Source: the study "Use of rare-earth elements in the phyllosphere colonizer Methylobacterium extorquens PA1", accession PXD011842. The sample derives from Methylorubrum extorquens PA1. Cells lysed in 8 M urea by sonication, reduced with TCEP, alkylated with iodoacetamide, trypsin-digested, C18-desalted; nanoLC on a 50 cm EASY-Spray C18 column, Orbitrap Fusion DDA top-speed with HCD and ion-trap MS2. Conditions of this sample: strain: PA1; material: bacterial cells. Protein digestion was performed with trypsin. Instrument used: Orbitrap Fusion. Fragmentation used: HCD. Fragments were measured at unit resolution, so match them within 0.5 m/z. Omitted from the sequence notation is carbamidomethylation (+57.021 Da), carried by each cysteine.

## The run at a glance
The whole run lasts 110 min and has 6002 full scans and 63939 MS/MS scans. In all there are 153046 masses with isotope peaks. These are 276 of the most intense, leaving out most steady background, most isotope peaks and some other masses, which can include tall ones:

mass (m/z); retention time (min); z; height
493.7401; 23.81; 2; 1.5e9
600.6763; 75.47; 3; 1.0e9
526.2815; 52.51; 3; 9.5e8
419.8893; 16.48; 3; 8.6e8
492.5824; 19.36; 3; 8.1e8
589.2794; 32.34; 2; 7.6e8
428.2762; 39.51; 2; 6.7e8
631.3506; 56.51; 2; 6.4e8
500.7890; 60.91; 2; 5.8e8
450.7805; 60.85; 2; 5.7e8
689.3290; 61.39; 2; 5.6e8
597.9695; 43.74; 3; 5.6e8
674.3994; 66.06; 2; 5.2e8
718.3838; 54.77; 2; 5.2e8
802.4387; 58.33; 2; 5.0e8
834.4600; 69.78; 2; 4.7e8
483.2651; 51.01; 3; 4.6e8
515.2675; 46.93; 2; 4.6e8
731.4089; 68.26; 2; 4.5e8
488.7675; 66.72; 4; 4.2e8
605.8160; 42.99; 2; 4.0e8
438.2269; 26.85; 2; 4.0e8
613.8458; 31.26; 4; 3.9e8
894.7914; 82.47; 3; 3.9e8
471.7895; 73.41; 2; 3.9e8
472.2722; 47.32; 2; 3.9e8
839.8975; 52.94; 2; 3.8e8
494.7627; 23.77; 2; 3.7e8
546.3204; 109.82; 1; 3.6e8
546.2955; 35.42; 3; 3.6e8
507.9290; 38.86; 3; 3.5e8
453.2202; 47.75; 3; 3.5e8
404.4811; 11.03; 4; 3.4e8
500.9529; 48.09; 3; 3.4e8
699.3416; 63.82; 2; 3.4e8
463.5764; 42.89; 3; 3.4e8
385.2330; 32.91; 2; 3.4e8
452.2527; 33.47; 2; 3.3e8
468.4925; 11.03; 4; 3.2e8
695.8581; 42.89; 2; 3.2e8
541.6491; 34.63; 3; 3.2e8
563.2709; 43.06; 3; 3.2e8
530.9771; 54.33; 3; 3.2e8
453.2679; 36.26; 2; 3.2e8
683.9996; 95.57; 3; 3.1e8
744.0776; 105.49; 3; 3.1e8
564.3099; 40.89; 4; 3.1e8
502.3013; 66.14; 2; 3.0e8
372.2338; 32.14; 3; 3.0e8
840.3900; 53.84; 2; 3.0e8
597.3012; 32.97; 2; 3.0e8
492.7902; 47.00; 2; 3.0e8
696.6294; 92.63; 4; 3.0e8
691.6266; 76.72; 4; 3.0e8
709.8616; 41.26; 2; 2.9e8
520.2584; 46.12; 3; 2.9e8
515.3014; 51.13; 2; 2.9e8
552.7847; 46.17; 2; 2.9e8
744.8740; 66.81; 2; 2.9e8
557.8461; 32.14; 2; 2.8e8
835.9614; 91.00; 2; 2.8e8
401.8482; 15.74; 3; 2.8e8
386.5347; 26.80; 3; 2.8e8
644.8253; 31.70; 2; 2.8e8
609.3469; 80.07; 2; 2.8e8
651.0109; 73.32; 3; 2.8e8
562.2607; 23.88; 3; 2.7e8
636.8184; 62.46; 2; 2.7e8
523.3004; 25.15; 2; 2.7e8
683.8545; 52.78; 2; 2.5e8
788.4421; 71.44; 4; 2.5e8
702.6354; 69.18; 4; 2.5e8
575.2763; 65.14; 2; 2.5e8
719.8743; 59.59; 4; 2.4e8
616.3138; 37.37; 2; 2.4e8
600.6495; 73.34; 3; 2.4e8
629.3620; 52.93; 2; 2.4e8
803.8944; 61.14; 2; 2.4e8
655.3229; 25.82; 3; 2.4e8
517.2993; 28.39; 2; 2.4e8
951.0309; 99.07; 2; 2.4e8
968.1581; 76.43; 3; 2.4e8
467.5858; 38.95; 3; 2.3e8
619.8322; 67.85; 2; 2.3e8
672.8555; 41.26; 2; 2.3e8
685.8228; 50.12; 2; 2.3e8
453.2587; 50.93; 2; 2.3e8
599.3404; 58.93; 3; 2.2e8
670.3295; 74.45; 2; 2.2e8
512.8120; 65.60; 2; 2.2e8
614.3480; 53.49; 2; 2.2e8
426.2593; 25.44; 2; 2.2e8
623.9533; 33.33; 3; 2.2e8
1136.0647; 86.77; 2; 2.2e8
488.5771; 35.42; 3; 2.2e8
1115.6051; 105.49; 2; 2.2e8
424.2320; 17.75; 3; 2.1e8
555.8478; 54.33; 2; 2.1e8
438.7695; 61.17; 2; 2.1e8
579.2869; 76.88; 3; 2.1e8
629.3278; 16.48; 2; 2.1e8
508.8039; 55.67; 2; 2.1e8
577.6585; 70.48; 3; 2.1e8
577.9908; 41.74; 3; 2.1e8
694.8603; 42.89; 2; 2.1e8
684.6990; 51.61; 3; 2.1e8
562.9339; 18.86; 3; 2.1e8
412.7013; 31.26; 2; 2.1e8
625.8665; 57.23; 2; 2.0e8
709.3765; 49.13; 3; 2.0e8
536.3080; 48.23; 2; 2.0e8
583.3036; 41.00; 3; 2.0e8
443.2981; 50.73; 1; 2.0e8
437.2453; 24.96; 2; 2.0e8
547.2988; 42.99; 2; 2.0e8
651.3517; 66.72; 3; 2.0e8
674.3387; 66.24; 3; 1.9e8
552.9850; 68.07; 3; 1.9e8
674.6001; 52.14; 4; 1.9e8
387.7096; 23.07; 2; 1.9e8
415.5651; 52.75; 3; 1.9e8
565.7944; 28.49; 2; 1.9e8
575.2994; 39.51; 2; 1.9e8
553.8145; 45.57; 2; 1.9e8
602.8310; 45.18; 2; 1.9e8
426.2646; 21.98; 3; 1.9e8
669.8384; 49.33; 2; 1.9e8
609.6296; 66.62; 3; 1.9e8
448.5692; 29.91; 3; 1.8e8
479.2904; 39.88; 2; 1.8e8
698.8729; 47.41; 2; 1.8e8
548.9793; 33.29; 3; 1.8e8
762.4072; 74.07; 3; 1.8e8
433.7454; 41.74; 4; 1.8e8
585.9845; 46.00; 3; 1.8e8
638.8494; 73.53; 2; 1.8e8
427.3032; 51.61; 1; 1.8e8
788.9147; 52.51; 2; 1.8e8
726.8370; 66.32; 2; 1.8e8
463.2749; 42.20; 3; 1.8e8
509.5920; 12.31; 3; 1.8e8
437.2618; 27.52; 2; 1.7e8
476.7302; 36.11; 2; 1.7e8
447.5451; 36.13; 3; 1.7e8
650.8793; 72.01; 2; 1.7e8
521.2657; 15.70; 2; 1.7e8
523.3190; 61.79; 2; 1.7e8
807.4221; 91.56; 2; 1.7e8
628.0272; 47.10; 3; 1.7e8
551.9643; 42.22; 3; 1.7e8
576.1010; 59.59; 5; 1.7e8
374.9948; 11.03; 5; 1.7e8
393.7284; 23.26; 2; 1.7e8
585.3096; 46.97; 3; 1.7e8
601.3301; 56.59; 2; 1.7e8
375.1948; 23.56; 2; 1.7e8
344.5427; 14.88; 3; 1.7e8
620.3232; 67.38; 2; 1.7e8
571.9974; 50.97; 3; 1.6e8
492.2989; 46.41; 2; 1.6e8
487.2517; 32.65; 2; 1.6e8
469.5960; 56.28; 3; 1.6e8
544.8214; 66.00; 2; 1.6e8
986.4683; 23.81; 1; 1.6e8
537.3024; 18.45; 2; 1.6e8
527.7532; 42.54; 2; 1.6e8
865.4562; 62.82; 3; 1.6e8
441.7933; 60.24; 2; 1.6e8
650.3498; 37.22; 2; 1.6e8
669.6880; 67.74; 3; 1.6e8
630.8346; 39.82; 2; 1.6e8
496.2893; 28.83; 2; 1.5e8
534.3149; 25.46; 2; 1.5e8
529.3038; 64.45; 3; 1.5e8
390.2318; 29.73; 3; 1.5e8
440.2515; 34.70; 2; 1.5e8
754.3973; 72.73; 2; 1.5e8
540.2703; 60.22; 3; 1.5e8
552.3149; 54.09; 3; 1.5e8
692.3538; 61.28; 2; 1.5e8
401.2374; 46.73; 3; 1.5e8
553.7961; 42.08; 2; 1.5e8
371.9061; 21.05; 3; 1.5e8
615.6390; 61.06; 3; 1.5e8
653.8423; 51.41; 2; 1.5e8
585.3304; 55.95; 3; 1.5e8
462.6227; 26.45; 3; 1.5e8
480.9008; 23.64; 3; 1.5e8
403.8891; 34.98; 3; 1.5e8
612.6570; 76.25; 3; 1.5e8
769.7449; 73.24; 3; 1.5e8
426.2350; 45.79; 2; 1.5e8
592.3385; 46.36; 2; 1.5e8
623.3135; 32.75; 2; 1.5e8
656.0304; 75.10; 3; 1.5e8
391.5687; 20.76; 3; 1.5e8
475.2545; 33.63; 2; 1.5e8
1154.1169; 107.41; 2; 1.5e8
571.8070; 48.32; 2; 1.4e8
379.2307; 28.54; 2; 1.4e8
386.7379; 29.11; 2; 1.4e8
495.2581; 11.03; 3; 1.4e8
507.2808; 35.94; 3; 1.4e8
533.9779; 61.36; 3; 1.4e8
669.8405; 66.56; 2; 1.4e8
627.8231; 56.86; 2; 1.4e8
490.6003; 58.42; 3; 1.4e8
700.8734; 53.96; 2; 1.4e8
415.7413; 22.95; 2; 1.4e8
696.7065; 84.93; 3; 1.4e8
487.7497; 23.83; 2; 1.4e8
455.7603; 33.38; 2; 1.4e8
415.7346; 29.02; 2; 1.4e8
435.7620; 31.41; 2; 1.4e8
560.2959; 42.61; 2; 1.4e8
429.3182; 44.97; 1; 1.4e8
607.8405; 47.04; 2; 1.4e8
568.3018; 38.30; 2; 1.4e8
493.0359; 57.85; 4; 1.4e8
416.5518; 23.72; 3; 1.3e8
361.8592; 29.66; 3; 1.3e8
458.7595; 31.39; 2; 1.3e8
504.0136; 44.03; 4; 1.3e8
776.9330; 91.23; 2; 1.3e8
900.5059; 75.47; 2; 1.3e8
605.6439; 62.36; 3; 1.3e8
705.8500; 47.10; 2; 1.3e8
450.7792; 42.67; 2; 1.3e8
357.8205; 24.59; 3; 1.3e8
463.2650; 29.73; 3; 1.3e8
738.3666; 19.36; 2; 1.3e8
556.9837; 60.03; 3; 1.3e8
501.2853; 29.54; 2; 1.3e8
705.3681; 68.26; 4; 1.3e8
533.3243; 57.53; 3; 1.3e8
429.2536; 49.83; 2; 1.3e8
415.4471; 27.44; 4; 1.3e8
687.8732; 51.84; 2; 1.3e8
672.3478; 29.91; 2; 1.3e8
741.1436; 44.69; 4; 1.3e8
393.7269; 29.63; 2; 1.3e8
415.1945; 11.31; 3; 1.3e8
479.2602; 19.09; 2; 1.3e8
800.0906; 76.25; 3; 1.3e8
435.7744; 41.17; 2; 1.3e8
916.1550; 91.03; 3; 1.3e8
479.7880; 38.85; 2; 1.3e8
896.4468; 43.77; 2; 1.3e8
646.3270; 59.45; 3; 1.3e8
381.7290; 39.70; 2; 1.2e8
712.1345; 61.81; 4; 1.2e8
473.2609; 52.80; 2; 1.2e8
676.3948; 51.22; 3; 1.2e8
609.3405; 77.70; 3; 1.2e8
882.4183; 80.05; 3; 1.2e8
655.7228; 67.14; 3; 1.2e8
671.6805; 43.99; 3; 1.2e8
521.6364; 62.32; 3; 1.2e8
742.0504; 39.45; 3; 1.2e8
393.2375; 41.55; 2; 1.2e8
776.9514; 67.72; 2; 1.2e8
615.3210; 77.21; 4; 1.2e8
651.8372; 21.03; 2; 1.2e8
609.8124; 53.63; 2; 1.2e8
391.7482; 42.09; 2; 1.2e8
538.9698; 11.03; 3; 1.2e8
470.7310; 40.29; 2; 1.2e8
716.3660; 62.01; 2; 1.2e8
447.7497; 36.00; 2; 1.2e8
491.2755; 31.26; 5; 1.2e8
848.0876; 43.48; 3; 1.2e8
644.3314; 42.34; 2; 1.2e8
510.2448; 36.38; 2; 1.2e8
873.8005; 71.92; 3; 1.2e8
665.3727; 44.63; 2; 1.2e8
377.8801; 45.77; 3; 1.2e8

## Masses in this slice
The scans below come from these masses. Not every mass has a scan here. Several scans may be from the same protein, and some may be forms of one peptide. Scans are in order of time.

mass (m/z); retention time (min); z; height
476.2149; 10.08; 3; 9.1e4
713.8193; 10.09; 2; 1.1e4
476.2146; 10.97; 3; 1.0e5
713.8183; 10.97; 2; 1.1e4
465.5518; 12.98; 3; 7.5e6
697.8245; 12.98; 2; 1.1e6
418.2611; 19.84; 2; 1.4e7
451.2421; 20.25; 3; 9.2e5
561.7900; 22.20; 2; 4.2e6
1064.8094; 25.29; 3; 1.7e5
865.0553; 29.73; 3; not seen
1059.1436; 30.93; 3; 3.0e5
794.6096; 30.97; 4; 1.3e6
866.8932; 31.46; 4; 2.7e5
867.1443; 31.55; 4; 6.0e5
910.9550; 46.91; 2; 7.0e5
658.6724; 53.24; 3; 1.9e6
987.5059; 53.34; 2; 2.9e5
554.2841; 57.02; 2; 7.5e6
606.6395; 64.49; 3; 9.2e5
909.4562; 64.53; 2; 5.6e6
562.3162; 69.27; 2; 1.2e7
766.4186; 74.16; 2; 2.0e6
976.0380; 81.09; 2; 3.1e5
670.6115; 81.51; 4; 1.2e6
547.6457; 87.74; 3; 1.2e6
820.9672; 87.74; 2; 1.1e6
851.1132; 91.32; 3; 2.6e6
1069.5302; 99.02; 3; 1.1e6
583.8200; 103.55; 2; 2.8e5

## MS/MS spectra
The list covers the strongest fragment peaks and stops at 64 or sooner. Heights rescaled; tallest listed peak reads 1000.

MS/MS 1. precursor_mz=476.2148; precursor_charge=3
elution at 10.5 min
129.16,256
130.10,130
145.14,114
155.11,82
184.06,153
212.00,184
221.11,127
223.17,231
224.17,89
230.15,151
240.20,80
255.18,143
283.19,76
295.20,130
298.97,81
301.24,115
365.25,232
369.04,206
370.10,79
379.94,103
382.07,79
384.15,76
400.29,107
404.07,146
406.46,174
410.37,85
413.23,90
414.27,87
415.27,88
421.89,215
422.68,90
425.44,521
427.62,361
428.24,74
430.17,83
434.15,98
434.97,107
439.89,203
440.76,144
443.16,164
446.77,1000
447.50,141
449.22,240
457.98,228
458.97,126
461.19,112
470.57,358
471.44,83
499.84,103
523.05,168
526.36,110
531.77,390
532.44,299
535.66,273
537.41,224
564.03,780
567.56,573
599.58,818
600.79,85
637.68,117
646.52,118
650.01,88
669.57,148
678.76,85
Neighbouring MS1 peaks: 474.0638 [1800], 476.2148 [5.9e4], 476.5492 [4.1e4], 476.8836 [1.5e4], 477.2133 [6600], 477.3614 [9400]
Likeliest peptide: AGTAGEM(+15.99)QKGDAM(+15.99)K, 99%
From: Lipoprotein (KEC54_19145, A0AAX3WDE1, Methylorubrum extorquens)
Matched peaks: {"b2+": 129.16, "b3+": 230.15, "b4-H2O+": 283.19, "b4+": 301.24, "y3+": 365.25, "b8++": 382.07, "b11++": 531.77, "y5+": 537.41, "y10++": 564.03, "b12++": 567.56, "y11++": 599.58, "y12++": 650.01}

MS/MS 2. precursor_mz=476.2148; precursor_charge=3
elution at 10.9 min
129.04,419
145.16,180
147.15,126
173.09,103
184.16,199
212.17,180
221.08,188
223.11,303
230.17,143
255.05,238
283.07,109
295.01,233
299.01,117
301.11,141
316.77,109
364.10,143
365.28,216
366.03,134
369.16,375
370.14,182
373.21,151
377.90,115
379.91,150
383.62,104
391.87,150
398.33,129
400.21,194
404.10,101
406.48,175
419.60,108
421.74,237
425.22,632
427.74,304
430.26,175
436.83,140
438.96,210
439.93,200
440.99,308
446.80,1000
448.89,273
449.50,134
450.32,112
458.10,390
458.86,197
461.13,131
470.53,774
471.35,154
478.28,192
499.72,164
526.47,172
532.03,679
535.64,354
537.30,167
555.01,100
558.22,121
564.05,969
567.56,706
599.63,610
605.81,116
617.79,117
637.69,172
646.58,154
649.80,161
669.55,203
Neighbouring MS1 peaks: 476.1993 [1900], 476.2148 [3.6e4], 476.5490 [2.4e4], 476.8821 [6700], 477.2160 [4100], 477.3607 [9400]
The same precursor as scan 1 and at about the same time. Shared peaks include scan 1's b4+, b11++, b12++, y3+, y5+, y10++, y11++ and y12++.
Likeliest peptide: AGTAGEM(+15.99)QKGDAM(+15.99)K, 99%
From: Lipoprotein (KEC54_19145, A0AAX3WDE1, Methylorubrum extorquens)
Matched peaks: {"b2+": 129.04, "y1+": 147.15, "b3+": 230.17, "b4+": 301.11, "y3+": 365.28, "b11++": 532.03, "y9++": 535.64, "y5+": 537.30, "y10++": 564.05, "b12++": 567.56, "y11++": 599.63, "y12++": 649.80}

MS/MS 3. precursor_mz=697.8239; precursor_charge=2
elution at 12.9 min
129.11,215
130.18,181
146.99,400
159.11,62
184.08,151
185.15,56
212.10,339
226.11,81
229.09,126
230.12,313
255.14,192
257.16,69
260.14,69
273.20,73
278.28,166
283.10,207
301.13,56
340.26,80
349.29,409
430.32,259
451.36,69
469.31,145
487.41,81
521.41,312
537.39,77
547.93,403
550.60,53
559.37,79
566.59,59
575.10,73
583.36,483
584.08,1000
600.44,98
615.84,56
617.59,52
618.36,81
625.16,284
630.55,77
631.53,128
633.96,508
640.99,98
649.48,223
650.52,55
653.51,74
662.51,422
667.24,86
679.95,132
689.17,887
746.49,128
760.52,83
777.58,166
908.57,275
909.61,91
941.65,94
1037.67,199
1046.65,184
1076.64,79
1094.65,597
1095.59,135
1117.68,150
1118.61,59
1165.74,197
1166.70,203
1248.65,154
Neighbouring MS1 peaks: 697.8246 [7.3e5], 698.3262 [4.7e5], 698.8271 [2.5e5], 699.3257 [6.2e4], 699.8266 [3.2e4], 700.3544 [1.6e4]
Compared with scan 1, this peptide measures about 31.99 Da lighter. Shared peaks include that scan's b2+ and b3+. Moved by the same mass, divided by the ion's charge: scan 1's y10++ to 547.93, y11++ to 583.36, y12++ to 633.96.
Likeliest peptide: AGTAGEMQKGDAMK, 99%
From: Lipoprotein (KEC54_19145, A0AAX3WDE1, Methylorubrum extorquens)
Matched peaks: {"b2+": 129.11, "b3+": 230.12, "y2-H2O+": 260.14, "a4+": 273.20, "y2+": 278.28, "b5-H2O+": 340.26, "y3+": 349.29, "b6-H2O+": 469.31, "b6+": 487.41, "y5+": 521.41, "y10++": 547.93, "b12++": 559.37, "y11++": 583.36, "b7-H2O+": 600.44, "b7+": 618.36, "y12-H2O++ or b13++": 625.16, "y6-H2O+": 631.53, "y12++": 633.96, "y6+": 649.48, "y6+ 13C": 650.52, "y13-H2O++": 653.51, "y13++": 662.51, "prec-H2O++": 689.17, "b8+": 746.49, "y7-NH3+": 760.52, "y7+": 777.58, "y8+": 908.57, "y8+ 13C": 909.61, "y9+": 1037.67, "b11+": 1046.65, "y10-H2O+": 1076.64, "y10+": 1094.65, "y10+ 13C": 1095.59, "b12+": 1117.68, "b12+ 13C": 1118.61, "y11+": 1165.74, "b13+": 1248.65}

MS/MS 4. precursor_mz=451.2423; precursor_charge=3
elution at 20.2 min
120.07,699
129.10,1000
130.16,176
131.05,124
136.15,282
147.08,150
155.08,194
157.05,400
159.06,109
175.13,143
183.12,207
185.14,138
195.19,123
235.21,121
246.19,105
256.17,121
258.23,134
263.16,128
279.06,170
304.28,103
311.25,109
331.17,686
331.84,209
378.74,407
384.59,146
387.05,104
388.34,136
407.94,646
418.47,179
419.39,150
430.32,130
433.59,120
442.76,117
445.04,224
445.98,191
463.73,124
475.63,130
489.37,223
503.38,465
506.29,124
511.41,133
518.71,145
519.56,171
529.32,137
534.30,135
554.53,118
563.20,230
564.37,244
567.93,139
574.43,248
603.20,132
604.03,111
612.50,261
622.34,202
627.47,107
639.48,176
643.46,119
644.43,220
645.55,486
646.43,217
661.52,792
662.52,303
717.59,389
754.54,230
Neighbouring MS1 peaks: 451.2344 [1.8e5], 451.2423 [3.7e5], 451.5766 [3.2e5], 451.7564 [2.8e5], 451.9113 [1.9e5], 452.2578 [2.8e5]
Likeliest peptide: KVYDANPGRFGK, 95%
From: Parvulin-like PPIase (TK0001_0628, A0A2N9AJ84, Methylorubrum extorquens)
Matched peaks: {"imm(F)": 120.07, "y1-H2O+": 129.10, "imm(Y)": 136.15, "y1+": 147.08, "y6++": 331.17, "y7++": 388.34, "b4+": 506.29, "y5+": 564.37, "y11++": 612.50, "y6+": 661.52, "y6+ 13C": 662.52}

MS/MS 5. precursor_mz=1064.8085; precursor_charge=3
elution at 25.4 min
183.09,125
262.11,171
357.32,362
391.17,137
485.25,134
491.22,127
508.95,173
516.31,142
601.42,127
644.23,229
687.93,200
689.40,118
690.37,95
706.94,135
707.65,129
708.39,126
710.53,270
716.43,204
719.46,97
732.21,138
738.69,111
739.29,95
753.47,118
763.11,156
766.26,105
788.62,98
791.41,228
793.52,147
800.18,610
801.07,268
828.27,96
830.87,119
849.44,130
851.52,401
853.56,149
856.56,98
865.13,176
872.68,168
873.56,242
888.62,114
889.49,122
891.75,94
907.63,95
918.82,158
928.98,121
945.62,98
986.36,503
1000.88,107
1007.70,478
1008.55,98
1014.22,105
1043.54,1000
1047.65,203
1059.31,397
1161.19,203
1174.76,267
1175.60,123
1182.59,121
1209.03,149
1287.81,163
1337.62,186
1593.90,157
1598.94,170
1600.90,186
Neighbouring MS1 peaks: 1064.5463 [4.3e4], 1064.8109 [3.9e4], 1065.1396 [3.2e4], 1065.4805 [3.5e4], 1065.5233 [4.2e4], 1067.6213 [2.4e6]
Likeliest peptide: GDAM(+15.99)KAGEMGGGSGNTGVPGASPAAEGNKNQDSR selected as M+1, 55%; alternatively GDAM(+15.99)KAGEMGGGSGNTGVPGASPAAEGNKN(+0.98)QDSR, 10%; alternatively GDAM(+15.99)KAGEMGGGSGNTGVPGASPAAEGN(+0.98)KNQDSR, 5%
From: Lipoprotein (KEC54_19145, A0AAX3WDE1, Methylorubrum extorquens), if the peptide is right
Matched peaks for the first candidate: {"y2+": 262.11, "b4+": 391.17, "y5-H2O+": 601.42, "y12++": 644.23, "b16++": 719.46, "b18-H2O++": 788.62, "y16++": 800.18, "y17++ or y27+++": 849.44, "b9-H2O+": 889.49, "b9+": 907.63, "y21++": 1014.22, "y9+": 1047.65, "y26++": 1209.03, "b18+": 1593.90, "y16+": 1598.94}

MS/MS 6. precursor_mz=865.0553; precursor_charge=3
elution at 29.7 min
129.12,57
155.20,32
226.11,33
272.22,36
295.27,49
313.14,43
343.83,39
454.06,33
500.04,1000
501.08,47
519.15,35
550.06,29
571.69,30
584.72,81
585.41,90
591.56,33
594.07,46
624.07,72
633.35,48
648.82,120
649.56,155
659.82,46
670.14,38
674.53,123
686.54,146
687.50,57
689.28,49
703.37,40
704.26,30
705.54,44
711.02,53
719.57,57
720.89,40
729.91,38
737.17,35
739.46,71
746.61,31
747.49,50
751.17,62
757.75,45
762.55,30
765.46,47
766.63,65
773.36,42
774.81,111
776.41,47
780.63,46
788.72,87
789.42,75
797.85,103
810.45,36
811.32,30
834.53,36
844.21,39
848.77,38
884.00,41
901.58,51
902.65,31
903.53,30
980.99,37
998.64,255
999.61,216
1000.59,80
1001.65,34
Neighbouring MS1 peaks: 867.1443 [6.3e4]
Likeliest peptide: GDAM(+15.99)KAGEMGGGSGNTGVPGASPAAEGNK selected as M+2, 70%; alternatively GDSMKAGEMGGGSGNTGVPGASPAAEGNK selected as M+2, 15%; alternatively GDAMKAGEM(+15.99)GGGSGNTGVPGASPAAEGNK selected as M+2, 5%
From: Lipoprotein (KEC54_19145, A0AAX3WDE1, Methylorubrum extorquens), if the peptide is right
Matched peaks for the first candidate: {"b2-H2O+": 155.20, "y11++": 500.04, "y7+": 686.54, "y7+ 13C": 687.50, "b16++": 719.57, "y8+": 773.36, "b8+": 776.41, "b18-H2O++": 788.72, "y10+": 901.58, "y10+ 13C": 902.65, "y11+": 998.64}

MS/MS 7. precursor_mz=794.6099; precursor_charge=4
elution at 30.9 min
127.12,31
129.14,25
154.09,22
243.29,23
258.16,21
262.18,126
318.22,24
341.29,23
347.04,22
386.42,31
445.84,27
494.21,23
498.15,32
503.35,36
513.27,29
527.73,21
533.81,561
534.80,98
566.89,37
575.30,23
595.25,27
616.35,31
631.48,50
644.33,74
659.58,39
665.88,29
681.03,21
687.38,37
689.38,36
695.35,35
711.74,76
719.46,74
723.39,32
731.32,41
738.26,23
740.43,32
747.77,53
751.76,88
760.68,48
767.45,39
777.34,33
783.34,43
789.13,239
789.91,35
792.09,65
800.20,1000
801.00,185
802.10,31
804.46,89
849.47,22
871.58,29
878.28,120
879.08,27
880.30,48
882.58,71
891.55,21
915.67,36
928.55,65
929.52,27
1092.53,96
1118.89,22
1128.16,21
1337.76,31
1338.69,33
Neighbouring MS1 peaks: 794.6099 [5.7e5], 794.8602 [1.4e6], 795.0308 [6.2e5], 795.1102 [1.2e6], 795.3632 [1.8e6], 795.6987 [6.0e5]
Likeliest peptide: GDAMKAGEMGGGSGNTGVPGASPAAEGNKNQDSR, 90%
From: Lipoprotein (KEC54_19145, A0AAX3WDE1, Methylorubrum extorquens)
Matched peaks: {"y2+": 262.18, "b7+": 631.48, "y6+": 747.77, "y15++": 751.76, "b8+": 760.68, "y16++": 800.20, "y18++": 878.28, "b9+": 891.55, "y10+": 1118.89}

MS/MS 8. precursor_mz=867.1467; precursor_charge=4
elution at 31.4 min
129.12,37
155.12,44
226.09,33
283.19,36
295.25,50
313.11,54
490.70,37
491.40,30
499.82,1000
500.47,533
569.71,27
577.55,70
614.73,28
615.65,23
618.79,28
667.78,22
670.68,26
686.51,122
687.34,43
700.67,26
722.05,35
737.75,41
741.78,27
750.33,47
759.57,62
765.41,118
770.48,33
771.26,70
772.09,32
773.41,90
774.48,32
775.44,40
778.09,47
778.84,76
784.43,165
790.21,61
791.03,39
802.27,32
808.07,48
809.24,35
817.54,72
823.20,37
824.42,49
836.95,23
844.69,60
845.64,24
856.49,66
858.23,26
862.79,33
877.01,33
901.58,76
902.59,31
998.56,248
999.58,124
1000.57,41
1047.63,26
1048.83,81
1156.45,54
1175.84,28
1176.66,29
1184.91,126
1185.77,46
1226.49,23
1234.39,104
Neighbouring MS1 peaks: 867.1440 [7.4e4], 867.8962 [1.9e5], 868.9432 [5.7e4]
Likeliest peptide: AGTAGEMQKGDAMKAGEM(+15.99)GGGSGNTGVPGASPAAEGNK selected as M+1, 45%; alternatively AGTAGEM(+15.99)QKGDAMKAGEMGGGSGNTGVPGASPAAEGNK selected as M+1, 25%; alternatively AGTAGEMQKGDAM(+15.99)KAGEMGGGSGNTGVPGASPAAEGNK selected as M+1, 20%
From: Lipoprotein (KEC54_19145, A0AAX3WDE1, Methylorubrum extorquens)
Matched peaks for the first candidate: {"b2+": 129.12, "y11++": 499.82, "y7+": 686.51, "y7+ 13C": 687.34, "y8+": 773.41, "y8+ 13C": 774.48, "b26-H2O+++ or b26-NH3+++": 784.43, "y9+": 844.69, "y9+ 13C": 845.64, "b9-H2O+": 856.49, "y10+": 901.58, "y10+ 13C": 902.59, "y11+": 998.56, "y11+ 13C": 999.58, "b23++": 1048.83, "b26++": 1184.91, "b27++": 1234.39}

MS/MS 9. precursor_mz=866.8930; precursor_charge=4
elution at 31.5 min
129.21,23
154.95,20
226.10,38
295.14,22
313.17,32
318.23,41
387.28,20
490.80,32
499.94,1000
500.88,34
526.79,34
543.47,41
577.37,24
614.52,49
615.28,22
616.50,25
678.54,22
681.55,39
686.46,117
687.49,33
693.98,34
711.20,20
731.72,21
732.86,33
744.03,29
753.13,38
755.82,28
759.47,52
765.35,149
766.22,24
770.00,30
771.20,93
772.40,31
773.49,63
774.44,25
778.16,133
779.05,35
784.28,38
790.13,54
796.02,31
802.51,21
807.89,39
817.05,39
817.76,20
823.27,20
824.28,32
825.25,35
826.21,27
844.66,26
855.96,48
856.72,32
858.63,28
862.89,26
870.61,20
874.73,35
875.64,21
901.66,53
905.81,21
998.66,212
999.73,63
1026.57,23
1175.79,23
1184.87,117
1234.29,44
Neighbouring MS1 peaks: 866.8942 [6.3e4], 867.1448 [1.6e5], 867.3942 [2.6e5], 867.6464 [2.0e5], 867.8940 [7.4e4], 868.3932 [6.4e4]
Likeliest peptide: AGTAGEM(+15.99)QKGDAMKAGEMGGGSGNTGVPGASPAAEGNK, 35%; alternatively AGTAGEMQKGDAM(+15.99)KAGEMGGGSGNTGVPGASPAAEGNK, 30%; alternatively AGTAGEMQKGDAMKAGEM(+15.99)GGGSGNTGVPGASPAAEGNK, 20%
From: Lipoprotein (KEC54_19145, A0AAX3WDE1, Methylorubrum extorquens)
Matched peaks for the first candidate: {"y3+": 318.23, "y8++": 387.28, "y11++": 499.94, "y7+": 686.46, "y7+ 13C": 687.49, "b25-H2O+++": 765.35, "b25+++": 771.20, "y8+": 773.49, "y8+ 13C": 774.44, "y26+++": 778.16, "y9+": 844.66, "y10+": 901.66, "y11+": 998.66, "y11+ 13C": 999.73, "b26++": 1184.87, "b27++": 1234.29}

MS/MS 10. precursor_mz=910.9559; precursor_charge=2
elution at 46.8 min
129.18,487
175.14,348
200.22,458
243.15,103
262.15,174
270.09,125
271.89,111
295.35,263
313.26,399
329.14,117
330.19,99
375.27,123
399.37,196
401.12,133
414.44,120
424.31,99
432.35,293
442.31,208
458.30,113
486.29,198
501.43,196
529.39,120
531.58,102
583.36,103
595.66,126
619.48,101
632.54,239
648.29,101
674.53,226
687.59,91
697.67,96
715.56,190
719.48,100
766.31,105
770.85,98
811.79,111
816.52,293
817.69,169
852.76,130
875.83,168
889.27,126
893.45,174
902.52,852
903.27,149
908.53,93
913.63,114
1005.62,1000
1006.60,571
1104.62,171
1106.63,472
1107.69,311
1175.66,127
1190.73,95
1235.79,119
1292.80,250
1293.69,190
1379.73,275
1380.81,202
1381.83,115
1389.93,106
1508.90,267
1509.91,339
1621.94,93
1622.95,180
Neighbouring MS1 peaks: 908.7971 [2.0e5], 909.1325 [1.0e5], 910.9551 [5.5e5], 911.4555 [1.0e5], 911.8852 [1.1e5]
Likeliest peptide: AKIESGETPFETVAADR, 99%
From: Parvulin-like PPIase (TK0001_0628, A0A2N9AJ84, Methylorubrum extorquens)
Matched peaks: {"y1+": 175.14, "b2+": 200.22, "b3-H2O+": 295.35, "b3+": 313.26, "a4+ or y4-H2O+": 414.44, "b4-H2O+": 424.31, "y4+": 432.35, "b4+": 442.31, "a5+": 501.43, "b5+": 529.39, "y5+": 531.58, "y6+": 632.54, "a7+": 687.59, "b7+": 715.56, "y15++": 811.79, "b8+": 816.52, "b8+ 13C": 817.69, "y16++": 875.83, "y8+": 908.53, "b9+": 913.63, "y9+": 1005.62, "y9+ 13C": 1006.60, "y10+": 1106.63, "y10+ 13C": 1107.69, "y11+": 1235.79, "y12+": 1292.80, "y12+ 13C": 1293.69, "y13+": 1379.73, "y13+ 13C": 1380.81, "b13+": 1389.93, "y14+": 1508.90, "y15+": 1621.94}

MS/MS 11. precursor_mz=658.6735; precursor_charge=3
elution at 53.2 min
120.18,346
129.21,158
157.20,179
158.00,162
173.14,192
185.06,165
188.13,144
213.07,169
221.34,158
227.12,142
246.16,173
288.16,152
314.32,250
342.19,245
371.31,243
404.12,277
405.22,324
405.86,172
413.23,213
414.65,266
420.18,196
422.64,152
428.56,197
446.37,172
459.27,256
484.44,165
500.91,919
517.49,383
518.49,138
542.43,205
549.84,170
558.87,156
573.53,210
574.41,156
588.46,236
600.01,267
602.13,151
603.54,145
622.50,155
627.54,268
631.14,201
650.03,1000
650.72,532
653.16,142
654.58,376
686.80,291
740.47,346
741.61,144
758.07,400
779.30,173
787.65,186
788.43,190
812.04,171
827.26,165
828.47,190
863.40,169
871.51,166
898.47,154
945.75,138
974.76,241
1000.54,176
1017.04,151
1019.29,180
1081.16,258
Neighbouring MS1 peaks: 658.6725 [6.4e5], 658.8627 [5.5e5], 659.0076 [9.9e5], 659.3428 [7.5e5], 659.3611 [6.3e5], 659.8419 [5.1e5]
Likeliest peptide: RTIQQISFPDEAAAAEAR, 99%
From: Parvulin-like PPIase (TK0001_0628, A0A2N9AJ84, Methylorubrum extorquens)
Matched peaks: {"imm(F)": 120.18, "a1+": 129.21, "y1-H2O+": 157.20, "y2+": 246.16, "b5++": 314.32, "b3+": 371.31, "b7++": 414.65, "y4+": 446.37, "y10++": 500.91, "y5+": 517.49, "y5+ 13C": 518.49, "y6+": 588.46, "b5+": 627.54, "prec-H2O+++": 653.16, "b6+": 740.47, "b6+ 13C": 741.61, "y8+": 788.43, "b8+": 974.76, "y10+": 1000.54}

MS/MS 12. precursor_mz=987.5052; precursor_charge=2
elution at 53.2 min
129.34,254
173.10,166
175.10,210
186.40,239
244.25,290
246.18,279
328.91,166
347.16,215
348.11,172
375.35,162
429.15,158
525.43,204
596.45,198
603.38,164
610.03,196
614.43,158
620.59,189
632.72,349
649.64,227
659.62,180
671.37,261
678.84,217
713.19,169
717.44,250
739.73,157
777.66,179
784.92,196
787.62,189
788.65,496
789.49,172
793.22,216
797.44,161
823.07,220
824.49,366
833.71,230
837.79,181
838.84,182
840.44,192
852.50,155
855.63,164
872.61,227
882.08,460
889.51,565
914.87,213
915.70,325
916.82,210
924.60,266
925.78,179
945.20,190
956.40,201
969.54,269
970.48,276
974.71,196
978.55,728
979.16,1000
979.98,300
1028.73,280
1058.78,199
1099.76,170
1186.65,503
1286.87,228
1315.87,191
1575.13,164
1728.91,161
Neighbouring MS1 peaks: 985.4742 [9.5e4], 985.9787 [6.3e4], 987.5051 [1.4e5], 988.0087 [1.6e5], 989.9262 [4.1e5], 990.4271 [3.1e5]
Same neutral mass as scan 11, at another charge and at about the same time. The peaks in common include scan 11's b8+, y2+ and y8+.
Likeliest peptide: RTIQQISFPDEAAAAEAR, 90%
From: Parvulin-like PPIase (TK0001_0628, A0A2N9AJ84, Methylorubrum extorquens)
Matched peaks: {"y1+": 175.10, "y2+": 246.18, "y3+": 375.35, "y4-NH3+": 429.15, "y8+": 788.65, "y8+ 13C": 789.49, "b8-H2O+": 956.40, "b8+": 974.71, "prec-H2O++": 978.55, "b10+": 1186.65, "b11+": 1315.87, "b16+": 1728.91}

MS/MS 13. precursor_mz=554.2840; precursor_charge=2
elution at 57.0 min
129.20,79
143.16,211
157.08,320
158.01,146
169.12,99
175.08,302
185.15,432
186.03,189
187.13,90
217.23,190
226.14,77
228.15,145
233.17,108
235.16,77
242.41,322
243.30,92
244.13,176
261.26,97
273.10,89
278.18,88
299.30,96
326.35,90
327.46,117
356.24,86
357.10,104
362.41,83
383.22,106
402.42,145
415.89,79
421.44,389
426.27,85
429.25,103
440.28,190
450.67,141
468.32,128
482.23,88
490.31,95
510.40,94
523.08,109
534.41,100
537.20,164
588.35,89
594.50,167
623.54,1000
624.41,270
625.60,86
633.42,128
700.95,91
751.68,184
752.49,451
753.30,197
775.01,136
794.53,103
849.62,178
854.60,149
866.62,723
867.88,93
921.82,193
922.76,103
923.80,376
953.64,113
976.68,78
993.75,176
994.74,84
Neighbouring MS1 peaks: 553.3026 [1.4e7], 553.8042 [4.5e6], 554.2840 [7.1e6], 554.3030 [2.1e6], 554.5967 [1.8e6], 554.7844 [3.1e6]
Likeliest peptide: AGLNEAMFVR, 90%
From: Parvulin-like PPIase (TK0001_0628, A0A2N9AJ84, Methylorubrum extorquens)
Matched peaks: {"b2+": 129.20, "b3+": 242.41, "b4+": 356.24, "y3+": 421.44, "b5-NH3+": 468.32, "y4-H2O+": 534.41, "y5+": 623.54, "y5+ 13C": 624.41, "y6+": 752.49, "y6+ 13C": 753.30, "y7+": 866.62}

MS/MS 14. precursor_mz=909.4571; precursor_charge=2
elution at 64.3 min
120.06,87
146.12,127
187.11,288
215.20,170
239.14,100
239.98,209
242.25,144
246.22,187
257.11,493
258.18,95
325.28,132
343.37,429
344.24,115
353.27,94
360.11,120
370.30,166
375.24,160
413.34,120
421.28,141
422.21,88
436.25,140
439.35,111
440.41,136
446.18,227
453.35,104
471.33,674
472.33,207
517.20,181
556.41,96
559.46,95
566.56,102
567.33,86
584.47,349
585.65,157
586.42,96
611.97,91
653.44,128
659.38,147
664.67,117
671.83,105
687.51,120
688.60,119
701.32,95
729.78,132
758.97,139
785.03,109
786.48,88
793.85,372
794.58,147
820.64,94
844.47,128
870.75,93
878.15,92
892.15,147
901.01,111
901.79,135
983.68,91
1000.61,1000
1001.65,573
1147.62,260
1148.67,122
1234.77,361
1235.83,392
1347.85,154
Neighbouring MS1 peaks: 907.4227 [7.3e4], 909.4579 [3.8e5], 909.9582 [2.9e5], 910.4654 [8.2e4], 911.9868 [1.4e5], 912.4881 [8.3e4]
Compared with scan 11, the neutral mass is about 156.10 Da lighter. Shared peaks include that scan's y2+, y4+, y5+ and y10+. Moved by the same mass: that scan's b3+ to 215.20 (b2+ here), b5+ to 471.33 (b4+ here), b6+ to 584.47 (b5+ here).
Likeliest peptide: TIQQISFPDEAAAAEAR, 99%
From: Parvulin-like PPIase (TK0001_0628, A0A2N9AJ84, Methylorubrum extorquens)
Matched peaks: {"imm(F)": 120.06, "a2+": 187.11, "b2+": 215.20, "y2+": 246.22, "b3-H2O+": 325.28, "b3+": 343.37, "y3+": 375.24, "y4+": 446.18, "b4-H2O+": 453.35, "b4+": 471.33, "b4+ 13C": 472.33, "y5+": 517.20, "a5+": 556.41, "b5+": 584.47, "b5+ 13C": 585.65, "b6-H2O+": 653.44, "y7+": 659.38, "y10+": 1000.61, "y10+ 13C": 1001.65, "y11+": 1147.62, "y11+ 13C": 1148.67, "y12+": 1234.77, "y13+": 1347.85}

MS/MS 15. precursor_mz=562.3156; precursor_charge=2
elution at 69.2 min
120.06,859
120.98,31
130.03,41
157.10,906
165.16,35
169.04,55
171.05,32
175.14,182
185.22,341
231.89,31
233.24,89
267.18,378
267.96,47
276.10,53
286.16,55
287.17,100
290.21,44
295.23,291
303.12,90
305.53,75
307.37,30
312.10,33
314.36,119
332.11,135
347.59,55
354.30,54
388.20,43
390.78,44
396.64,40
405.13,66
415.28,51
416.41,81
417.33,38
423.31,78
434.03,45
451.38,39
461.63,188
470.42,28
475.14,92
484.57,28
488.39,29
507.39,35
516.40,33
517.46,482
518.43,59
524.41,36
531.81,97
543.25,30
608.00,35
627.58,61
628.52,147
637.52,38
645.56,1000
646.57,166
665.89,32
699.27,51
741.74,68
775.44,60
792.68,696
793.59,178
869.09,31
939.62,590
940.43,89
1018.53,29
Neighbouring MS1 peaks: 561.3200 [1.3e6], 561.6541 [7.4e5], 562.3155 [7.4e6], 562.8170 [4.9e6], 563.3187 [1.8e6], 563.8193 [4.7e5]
Likeliest peptide: ALFFQTLQR, 99%
From: Parvulin-like PPIase (TK0001_0628, A0A2N9AJ84, Methylorubrum extorquens)
Matched peaks: {"imm(F)": 120.06, "a2+": 157.10, "y1+": 175.14, "b2+": 185.22, "y2-NH3+": 286.16, "y2+": 303.12, "b3-H2O+": 314.36, "b3+": 332.11, "y3+": 416.41, "a4+": 451.38, "y7++": 470.42, "y4+": 517.46, "y4+ 13C": 518.43, "y5-H2O+": 627.58, "y5-NH3+": 628.52, "y5+": 645.56, "y5+ 13C": 646.57, "y6-NH3+": 775.44, "y6+": 792.68, "y6+ 13C": 793.59, "y7+": 939.62, "y7+ 13C": 940.43}

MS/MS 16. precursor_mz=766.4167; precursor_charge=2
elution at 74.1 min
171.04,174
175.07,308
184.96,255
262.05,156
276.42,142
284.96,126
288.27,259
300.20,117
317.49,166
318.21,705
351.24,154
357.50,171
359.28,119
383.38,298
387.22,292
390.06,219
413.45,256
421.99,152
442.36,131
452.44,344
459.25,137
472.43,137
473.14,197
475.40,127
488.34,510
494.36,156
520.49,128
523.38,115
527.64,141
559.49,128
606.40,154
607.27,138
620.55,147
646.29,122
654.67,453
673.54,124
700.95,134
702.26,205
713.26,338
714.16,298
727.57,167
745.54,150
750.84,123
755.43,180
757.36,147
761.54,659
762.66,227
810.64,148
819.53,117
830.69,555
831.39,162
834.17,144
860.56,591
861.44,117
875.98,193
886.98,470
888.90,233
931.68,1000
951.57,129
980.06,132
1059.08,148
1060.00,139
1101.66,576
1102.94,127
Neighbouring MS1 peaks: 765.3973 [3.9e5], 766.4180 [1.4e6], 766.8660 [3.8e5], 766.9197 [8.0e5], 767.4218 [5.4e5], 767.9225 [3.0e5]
Likeliest peptide: TTDLGLAVSDATVLR, 99%
From: Parvulin-like PPIase (TK0001_0628, A0A2N9AJ84, Methylorubrum extorquens)
Matched peaks: {"y1+ or a2+": 175.07, "y2+": 288.27, "b3-H2O+": 300.20, "b3+": 318.21, "y3+": 387.22, "y4+ or b5+": 488.34, "y5+": 559.49, "prec-H2O++": 757.36, "y7+": 761.54, "y7+ 13C": 762.66, "y8+": 860.56, "y8+ 13C": 861.44, "y9+": 931.68, "y11+": 1101.66}

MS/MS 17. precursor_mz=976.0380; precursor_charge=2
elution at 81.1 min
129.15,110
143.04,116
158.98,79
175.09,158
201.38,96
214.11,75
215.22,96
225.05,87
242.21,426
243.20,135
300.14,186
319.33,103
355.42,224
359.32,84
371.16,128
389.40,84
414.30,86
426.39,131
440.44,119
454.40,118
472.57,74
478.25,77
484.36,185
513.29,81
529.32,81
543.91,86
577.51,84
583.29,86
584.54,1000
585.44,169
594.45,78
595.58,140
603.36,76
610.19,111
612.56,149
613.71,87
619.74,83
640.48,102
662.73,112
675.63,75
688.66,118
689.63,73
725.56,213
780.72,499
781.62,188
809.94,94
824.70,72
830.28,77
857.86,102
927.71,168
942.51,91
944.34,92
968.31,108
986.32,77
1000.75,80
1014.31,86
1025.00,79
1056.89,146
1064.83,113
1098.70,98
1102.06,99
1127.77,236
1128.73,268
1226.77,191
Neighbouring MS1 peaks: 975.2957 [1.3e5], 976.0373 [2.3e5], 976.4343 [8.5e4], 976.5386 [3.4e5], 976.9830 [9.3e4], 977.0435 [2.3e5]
Likeliest peptide: LQLADAIVAEM(+15.99)PVPQAIR, 99%
From: a variant or close relative of Parvulin-like PPIase (TK0001_0628, A0A2N9AJ84, Methylorubrum extorquens)
Matched peaks: {"y1+": 175.09, "b2+": 242.21, "b3+": 355.42, "y3+": 359.32, "b4+": 426.39, "y5+": 584.54, "y5+ 13C": 585.44, "b6-H2O+": 594.45, "b6-NH3+": 595.58, "b6+": 612.56, "b7+": 725.56, "y7+": 780.72, "y7+ 13C": 781.62, "b8+": 824.70, "y8+": 927.71, "b10+": 1025.00, "y9+": 1056.89, "y10+": 1127.77, "y11+": 1226.77}

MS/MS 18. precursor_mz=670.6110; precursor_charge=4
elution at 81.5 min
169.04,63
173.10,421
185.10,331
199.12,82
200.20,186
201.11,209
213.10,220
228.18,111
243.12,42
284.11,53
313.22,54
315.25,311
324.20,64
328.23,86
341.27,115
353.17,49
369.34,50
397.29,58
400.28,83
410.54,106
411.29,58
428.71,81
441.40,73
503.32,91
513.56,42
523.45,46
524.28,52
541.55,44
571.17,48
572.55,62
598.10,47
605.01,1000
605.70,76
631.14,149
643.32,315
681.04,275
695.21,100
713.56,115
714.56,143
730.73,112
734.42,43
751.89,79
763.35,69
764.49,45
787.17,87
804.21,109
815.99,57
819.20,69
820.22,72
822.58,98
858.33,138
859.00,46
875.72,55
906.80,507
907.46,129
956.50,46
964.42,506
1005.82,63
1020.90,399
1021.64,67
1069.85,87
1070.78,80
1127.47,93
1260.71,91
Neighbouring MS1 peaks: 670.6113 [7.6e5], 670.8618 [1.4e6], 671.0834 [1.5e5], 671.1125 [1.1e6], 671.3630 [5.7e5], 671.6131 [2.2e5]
Likeliest peptide: SLNLLVLDPAALAKPDEVSDDEARK, 99%
From: Parvulin-like PPIase (TK0001_0628, A0A2N9AJ84, Methylorubrum extorquens)
Matched peaks: {"a2+": 173.10, "b2+": 201.11, "b3+": 315.25, "a4+": 400.28, "y4+": 503.32, "b5-H2O+": 523.45, "b5-NH3+": 524.28, "y16+++": 572.55, "y17+++": 605.01, "y11++": 631.14, "y18+++": 643.32, "y19+++": 681.04, "y12++": 695.21, "y13++": 730.73, "y14++": 787.17, "y7+": 820.22, "y15++": 822.58, "y16++": 858.33, "y17++": 906.80, "y18++": 964.42, "y19++": 1020.90, "y20++": 1069.85, "y11+": 1260.71}

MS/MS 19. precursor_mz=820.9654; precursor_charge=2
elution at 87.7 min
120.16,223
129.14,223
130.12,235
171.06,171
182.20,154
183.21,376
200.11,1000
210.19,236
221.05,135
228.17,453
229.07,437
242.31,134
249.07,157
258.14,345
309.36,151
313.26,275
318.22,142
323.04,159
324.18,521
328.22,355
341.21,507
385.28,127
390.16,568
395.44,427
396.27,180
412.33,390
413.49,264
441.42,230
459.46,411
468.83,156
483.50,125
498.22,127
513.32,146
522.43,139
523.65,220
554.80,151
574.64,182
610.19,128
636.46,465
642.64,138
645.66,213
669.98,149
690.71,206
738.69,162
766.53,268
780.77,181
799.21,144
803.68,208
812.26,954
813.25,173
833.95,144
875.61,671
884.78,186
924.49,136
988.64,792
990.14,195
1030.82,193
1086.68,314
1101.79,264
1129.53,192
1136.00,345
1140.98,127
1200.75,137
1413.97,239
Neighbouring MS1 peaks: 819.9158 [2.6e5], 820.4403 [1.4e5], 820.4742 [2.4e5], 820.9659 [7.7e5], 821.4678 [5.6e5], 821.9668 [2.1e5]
Likeliest peptide: QVLAQLITEAALDQK, 99%
From: Parvulin-like PPIase (TK0001_0628, A0A2N9AJ84, Methylorubrum extorquens)
Matched peaks: {"y1-H2O+": 129.14, "y1-NH3+": 130.12, "a2+": 200.11, "b2-H2O+": 210.19, "b2+": 228.17, "a3+": 313.26, "b3-NH3+": 324.18, "b3+": 341.21, "y3+": 390.16, "b4-NH3+": 395.44, "b4+": 412.33, "b5-H2O+": 522.43, "b6-NH3+": 636.46, "y6+": 645.66, "b7+": 766.53, "prec-H2O++": 812.26, "y8+": 875.61, "y9+": 988.64, "y10+": 1101.79, "y13+": 1413.97}

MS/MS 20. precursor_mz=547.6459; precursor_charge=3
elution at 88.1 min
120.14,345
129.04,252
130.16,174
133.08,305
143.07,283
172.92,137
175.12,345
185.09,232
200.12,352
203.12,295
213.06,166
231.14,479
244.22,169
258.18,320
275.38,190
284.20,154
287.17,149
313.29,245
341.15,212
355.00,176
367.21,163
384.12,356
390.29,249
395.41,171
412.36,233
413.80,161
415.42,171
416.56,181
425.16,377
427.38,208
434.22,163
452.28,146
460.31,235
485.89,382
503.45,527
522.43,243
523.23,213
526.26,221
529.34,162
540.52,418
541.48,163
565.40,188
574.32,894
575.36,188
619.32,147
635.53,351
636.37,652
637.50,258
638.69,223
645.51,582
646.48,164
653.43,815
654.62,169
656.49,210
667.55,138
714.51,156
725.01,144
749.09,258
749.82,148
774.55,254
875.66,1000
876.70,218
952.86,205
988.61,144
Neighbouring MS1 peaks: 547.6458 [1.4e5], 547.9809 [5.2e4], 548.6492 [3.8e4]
The same neutral mass as scan 19, in a different charge state and at about the same time. Recurring here: that scan's b4+, y3+, y6+, y8+ and y9+.
Likeliest peptide: QVLAQLITEAALDQK, 99%
From: Parvulin-like PPIase (TK0001_0628, A0A2N9AJ84, Methylorubrum extorquens)
Matched peaks: {"a2+": 200.12, "y2+": 275.38, "a3+": 313.29, "b7++": 384.12, "y3+": 390.29, "b4-NH3+": 395.41, "b4+": 412.36, "y4+": 503.45, "b5-H2O+": 522.43, "b5+": 540.52, "b5+ 13C": 541.48, "y5+": 574.32, "y5+ 13C": 575.36, "b6-H2O+": 635.53, "y6+": 645.51, "y6+ 13C": 646.48, "b6+": 653.43, "b6+ 13C": 654.62, "y7+": 774.55, "y8+": 875.66, "y8+ 13C": 876.70, "y9+": 988.61}

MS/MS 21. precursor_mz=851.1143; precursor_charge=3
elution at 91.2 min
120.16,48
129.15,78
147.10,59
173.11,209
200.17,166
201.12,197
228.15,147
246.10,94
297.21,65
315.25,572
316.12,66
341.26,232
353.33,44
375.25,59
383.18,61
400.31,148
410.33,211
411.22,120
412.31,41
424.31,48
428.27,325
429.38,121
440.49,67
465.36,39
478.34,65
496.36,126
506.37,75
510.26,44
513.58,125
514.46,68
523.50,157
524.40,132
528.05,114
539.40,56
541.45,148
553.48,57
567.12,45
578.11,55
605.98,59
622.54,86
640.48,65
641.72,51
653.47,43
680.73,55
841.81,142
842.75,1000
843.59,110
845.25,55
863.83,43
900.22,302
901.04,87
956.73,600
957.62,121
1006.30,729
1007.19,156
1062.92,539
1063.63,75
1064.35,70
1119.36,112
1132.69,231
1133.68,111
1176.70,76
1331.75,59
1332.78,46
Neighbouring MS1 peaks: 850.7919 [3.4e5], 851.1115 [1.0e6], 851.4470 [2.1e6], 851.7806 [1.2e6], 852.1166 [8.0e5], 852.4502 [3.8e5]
Relative to scan 18, the neutral mass is about 128.09 Da lighter. Recurring here: scan 18's b2+ and b3+. Shifted by that mass, divided by the ion's charge: that scan's y4+ to 375.25 (y3+ here), y11+ to 1132.69 (y10+ here), y17++ to 842.75 (y16++ here), y18++ to 900.22 (y17++ here), y19++ to 956.73 (y18++ here).
Likeliest peptide: SLNLLVLDPAALAKPDEVSDDEAR, 90%
From: Parvulin-like PPIase (TK0001_0628, A0A2N9AJ84, Methylorubrum extorquens)
Matched peaks: {"a2+": 173.11, "b2+": 201.12, "y2-H2O+": 228.15, "y2+": 246.10, "b3-H2O+": 297.21, "b3+": 315.25, "y3+": 375.25, "a4+": 400.31, "b4-H2O+": 410.33, "b4+": 428.27, "b4+ 13C": 429.38, "b5-H2O+": 523.50, "b5+": 541.45, "b6-H2O+": 622.54, "b6+": 640.48, "y16++": 842.75, "prec-H2O+++": 845.25, "y17++": 900.22, "y18++": 956.73, "y19++": 1006.30, "y20++": 1062.92, "y21++": 1119.36, "y10+": 1132.69, "y10+ 13C": 1133.68, "y12+": 1331.75, "y12+ 13C": 1332.78}

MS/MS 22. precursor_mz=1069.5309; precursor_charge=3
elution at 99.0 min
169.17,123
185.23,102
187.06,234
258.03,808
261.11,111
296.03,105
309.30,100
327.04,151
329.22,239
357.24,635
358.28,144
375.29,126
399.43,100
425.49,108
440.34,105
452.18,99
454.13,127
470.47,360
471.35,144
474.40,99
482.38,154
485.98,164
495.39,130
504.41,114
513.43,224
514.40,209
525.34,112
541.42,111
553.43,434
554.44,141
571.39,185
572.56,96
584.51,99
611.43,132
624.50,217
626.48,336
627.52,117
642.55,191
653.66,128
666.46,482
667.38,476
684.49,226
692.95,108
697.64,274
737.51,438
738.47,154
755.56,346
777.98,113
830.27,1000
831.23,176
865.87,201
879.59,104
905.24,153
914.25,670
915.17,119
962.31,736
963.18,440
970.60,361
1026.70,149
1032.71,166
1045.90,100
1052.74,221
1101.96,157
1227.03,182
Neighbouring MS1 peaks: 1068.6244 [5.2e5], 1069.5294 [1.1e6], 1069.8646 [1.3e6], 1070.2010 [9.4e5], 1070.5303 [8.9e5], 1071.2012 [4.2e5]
Likeliest peptide: DAAVLTLAPSAAGEIPAPTDEALTTYYENNK, 99%
From: a variant or close relative of Parvulin-like PPIase (TK0001_0628, A0A2N9AJ84, Methylorubrum extorquens)
Matched peaks: {"b2-H2O+": 169.17, "b2+": 187.06, "b3+": 258.03, "y2+": 261.11, "a4+": 329.22, "b4+": 357.24, "b4+ 13C": 358.28, "y3+": 375.29, "b5+": 470.47, "b5+ 13C": 471.35, "y4+": 504.41, "b6-H2O+": 553.43, "b6-H2O+ 13C": 554.44, "b6+": 571.39, "b7-H2O+": 666.46, "b7+": 684.49, "b8-H2O+": 737.51, "b8-H2O+ 13C": 738.47, "b8+": 755.56, "y6+": 830.27, "y6+ 13C": 831.23, "y16++": 914.25, "y17++": 970.60, "y8+": 1032.71, "y23++": 1227.03}

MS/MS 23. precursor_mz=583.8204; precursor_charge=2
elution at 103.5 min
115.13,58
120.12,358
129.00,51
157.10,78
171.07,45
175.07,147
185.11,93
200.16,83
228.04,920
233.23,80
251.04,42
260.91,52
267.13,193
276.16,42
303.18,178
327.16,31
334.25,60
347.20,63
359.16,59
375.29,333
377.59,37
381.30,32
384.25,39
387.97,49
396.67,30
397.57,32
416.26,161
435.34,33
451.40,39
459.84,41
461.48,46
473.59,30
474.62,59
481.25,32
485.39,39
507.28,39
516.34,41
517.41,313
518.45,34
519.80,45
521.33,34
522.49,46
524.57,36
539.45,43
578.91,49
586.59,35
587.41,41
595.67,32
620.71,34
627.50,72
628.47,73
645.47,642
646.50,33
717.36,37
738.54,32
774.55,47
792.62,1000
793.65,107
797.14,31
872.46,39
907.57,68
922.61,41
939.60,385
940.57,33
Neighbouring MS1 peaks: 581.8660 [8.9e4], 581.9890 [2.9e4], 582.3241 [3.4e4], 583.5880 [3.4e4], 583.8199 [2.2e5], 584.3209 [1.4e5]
Relative to scan 15, the neutral mass is about 43.01 Da heavier. The peaks in common include scan 15's y1+, y2+, y3+, y4+, y5+, y6+ and y7+. Shifted by that mass: scan 15's b2+ to 228.04, b3+ to 375.29.
Likeliest peptide: (+43.01)-ALFFQTLQR, 85%
From: Parvulin-like PPIase (TK0001_0628, A0A2N9AJ84, Methylorubrum extorquens)
Matched peaks: {"b1+": 115.13, "imm(F)": 120.12, "y1+": 175.07, "a2+": 200.16, "b2+": 228.04, "y2+": 303.18, "a3+": 347.20, "b3+": 375.29, "y3+": 416.26, "y4+": 517.41, "y4+ 13C": 518.45, "y5-H2O+": 627.50, "y5-NH3+": 628.47, "y5+": 645.47, "y5+ 13C": 646.50, "y6-H2O+": 774.55, "y6+": 792.62, "y6+ 13C": 793.65, "y7-NH3+": 922.61, "y7+": 939.60, "y7+ 13C": 940.57}

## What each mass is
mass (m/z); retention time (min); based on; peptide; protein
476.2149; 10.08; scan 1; AGTAGEM(+15.99)QKGDAM(+15.99)K; Lipoprotein (A0AAX3WDE1)
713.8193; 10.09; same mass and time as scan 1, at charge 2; AGTAGEM(+15.99)QKGDAM(+15.99)K; Lipoprotein (A0AAX3WDE1)
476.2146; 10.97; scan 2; AGTAGEM(+15.99)QKGDAM(+15.99)K; Lipoprotein (A0AAX3WDE1)
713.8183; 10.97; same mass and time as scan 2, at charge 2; AGTAGEM(+15.99)QKGDAM(+15.99)K; Lipoprotein (A0AAX3WDE1)
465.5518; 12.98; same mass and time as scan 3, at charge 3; AGTAGEMQKGDAMK; Lipoprotein (A0AAX3WDE1)
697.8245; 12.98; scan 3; AGTAGEMQKGDAMK; Lipoprotein (A0AAX3WDE1)
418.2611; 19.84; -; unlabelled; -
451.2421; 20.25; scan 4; KVYDANPGRFGK; Parvulin-like PPIase (A0A2N9AJ84)
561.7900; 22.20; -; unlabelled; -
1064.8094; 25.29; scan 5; GDAM(+15.99)KAGEMGGGSGNTGVPGASPAAEGNKNQDSR selected as M+1 (uncertain); Lipoprotein (A0AAX3WDE1), if the peptide is right
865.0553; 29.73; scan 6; GDAM(+15.99)KAGEMGGGSGNTGVPGASPAAEGNK selected as M+2 (uncertain); Lipoprotein (A0AAX3WDE1), if the peptide is right
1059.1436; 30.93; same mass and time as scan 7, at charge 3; GDAMKAGEMGGGSGNTGVPGASPAAEGNKNQDSR; Lipoprotein (A0AAX3WDE1)
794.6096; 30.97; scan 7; GDAMKAGEMGGGSGNTGVPGASPAAEGNKNQDSR; Lipoprotein (A0AAX3WDE1)
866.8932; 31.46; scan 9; AGTAGEM(+15.99)QKGDAMKAGEMGGGSGNTGVPGASPAAEGNK (site uncertain); Lipoprotein (A0AAX3WDE1)
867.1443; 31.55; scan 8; AGTAGEMQKGDAMKAGEM(+15.99)GGGSGNTGVPGASPAAEGNK selected as M+1 (site uncertain); Lipoprotein (A0AAX3WDE1)
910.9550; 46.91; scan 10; AKIESGETPFETVAADR; Parvulin-like PPIase (A0A2N9AJ84)
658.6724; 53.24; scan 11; RTIQQISFPDEAAAAEAR; Parvulin-like PPIase (A0A2N9AJ84)
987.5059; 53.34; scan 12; RTIQQISFPDEAAAAEAR; Parvulin-like PPIase (A0A2N9AJ84)
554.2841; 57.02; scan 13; AGLNEAMFVR; Parvulin-like PPIase (A0A2N9AJ84)
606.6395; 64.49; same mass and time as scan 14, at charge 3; TIQQISFPDEAAAAEAR; Parvulin-like PPIase (A0A2N9AJ84)
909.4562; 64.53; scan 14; TIQQISFPDEAAAAEAR; Parvulin-like PPIase (A0A2N9AJ84)
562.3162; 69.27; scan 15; ALFFQTLQR; Parvulin-like PPIase (A0A2N9AJ84)
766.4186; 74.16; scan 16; TTDLGLAVSDATVLR; Parvulin-like PPIase (A0A2N9AJ84)
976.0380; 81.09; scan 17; LQLADAIVAEM(+15.99)PVPQAIR; a variant or close relative of Parvulin-like PPIase (A0A2N9AJ84)
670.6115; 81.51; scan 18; SLNLLVLDPAALAKPDEVSDDEARK; Parvulin-like PPIase (A0A2N9AJ84)
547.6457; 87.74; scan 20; QVLAQLITEAALDQK; Parvulin-like PPIase (A0A2N9AJ84)
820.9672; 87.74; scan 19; QVLAQLITEAALDQK; Parvulin-like PPIase (A0A2N9AJ84)
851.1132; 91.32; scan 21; SLNLLVLDPAALAKPDEVSDDEAR; Parvulin-like PPIase (A0A2N9AJ84)
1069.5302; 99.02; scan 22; DAAVLTLAPSAAGEIPAPTDEALTTYYENNK; a variant or close relative of Parvulin-like PPIase (A0A2N9AJ84)
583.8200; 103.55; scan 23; (+43.01)-ALFFQTLQR; Parvulin-like PPIase (A0A2N9AJ84)

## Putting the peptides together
- Scans 1, 2, 3, 7, 8 and 9: 3 peptides of Lipoprotein (KEC54_19145, A0AAX3WDE1, Methylorubrum extorquens). These scans cover residues 43-85 of its 92 residues. Scans 5 and 6 may belong here too.
- Scans 4, 10, 11, 12, 13, 14, 15, 16, 17, 18, 19, 20, 21, 22 and 23: 12 peptides of Parvulin-like PPIase (TK0001_0628, A0A2N9AJ84, Methylorubrum extorquens) or of its close relatives.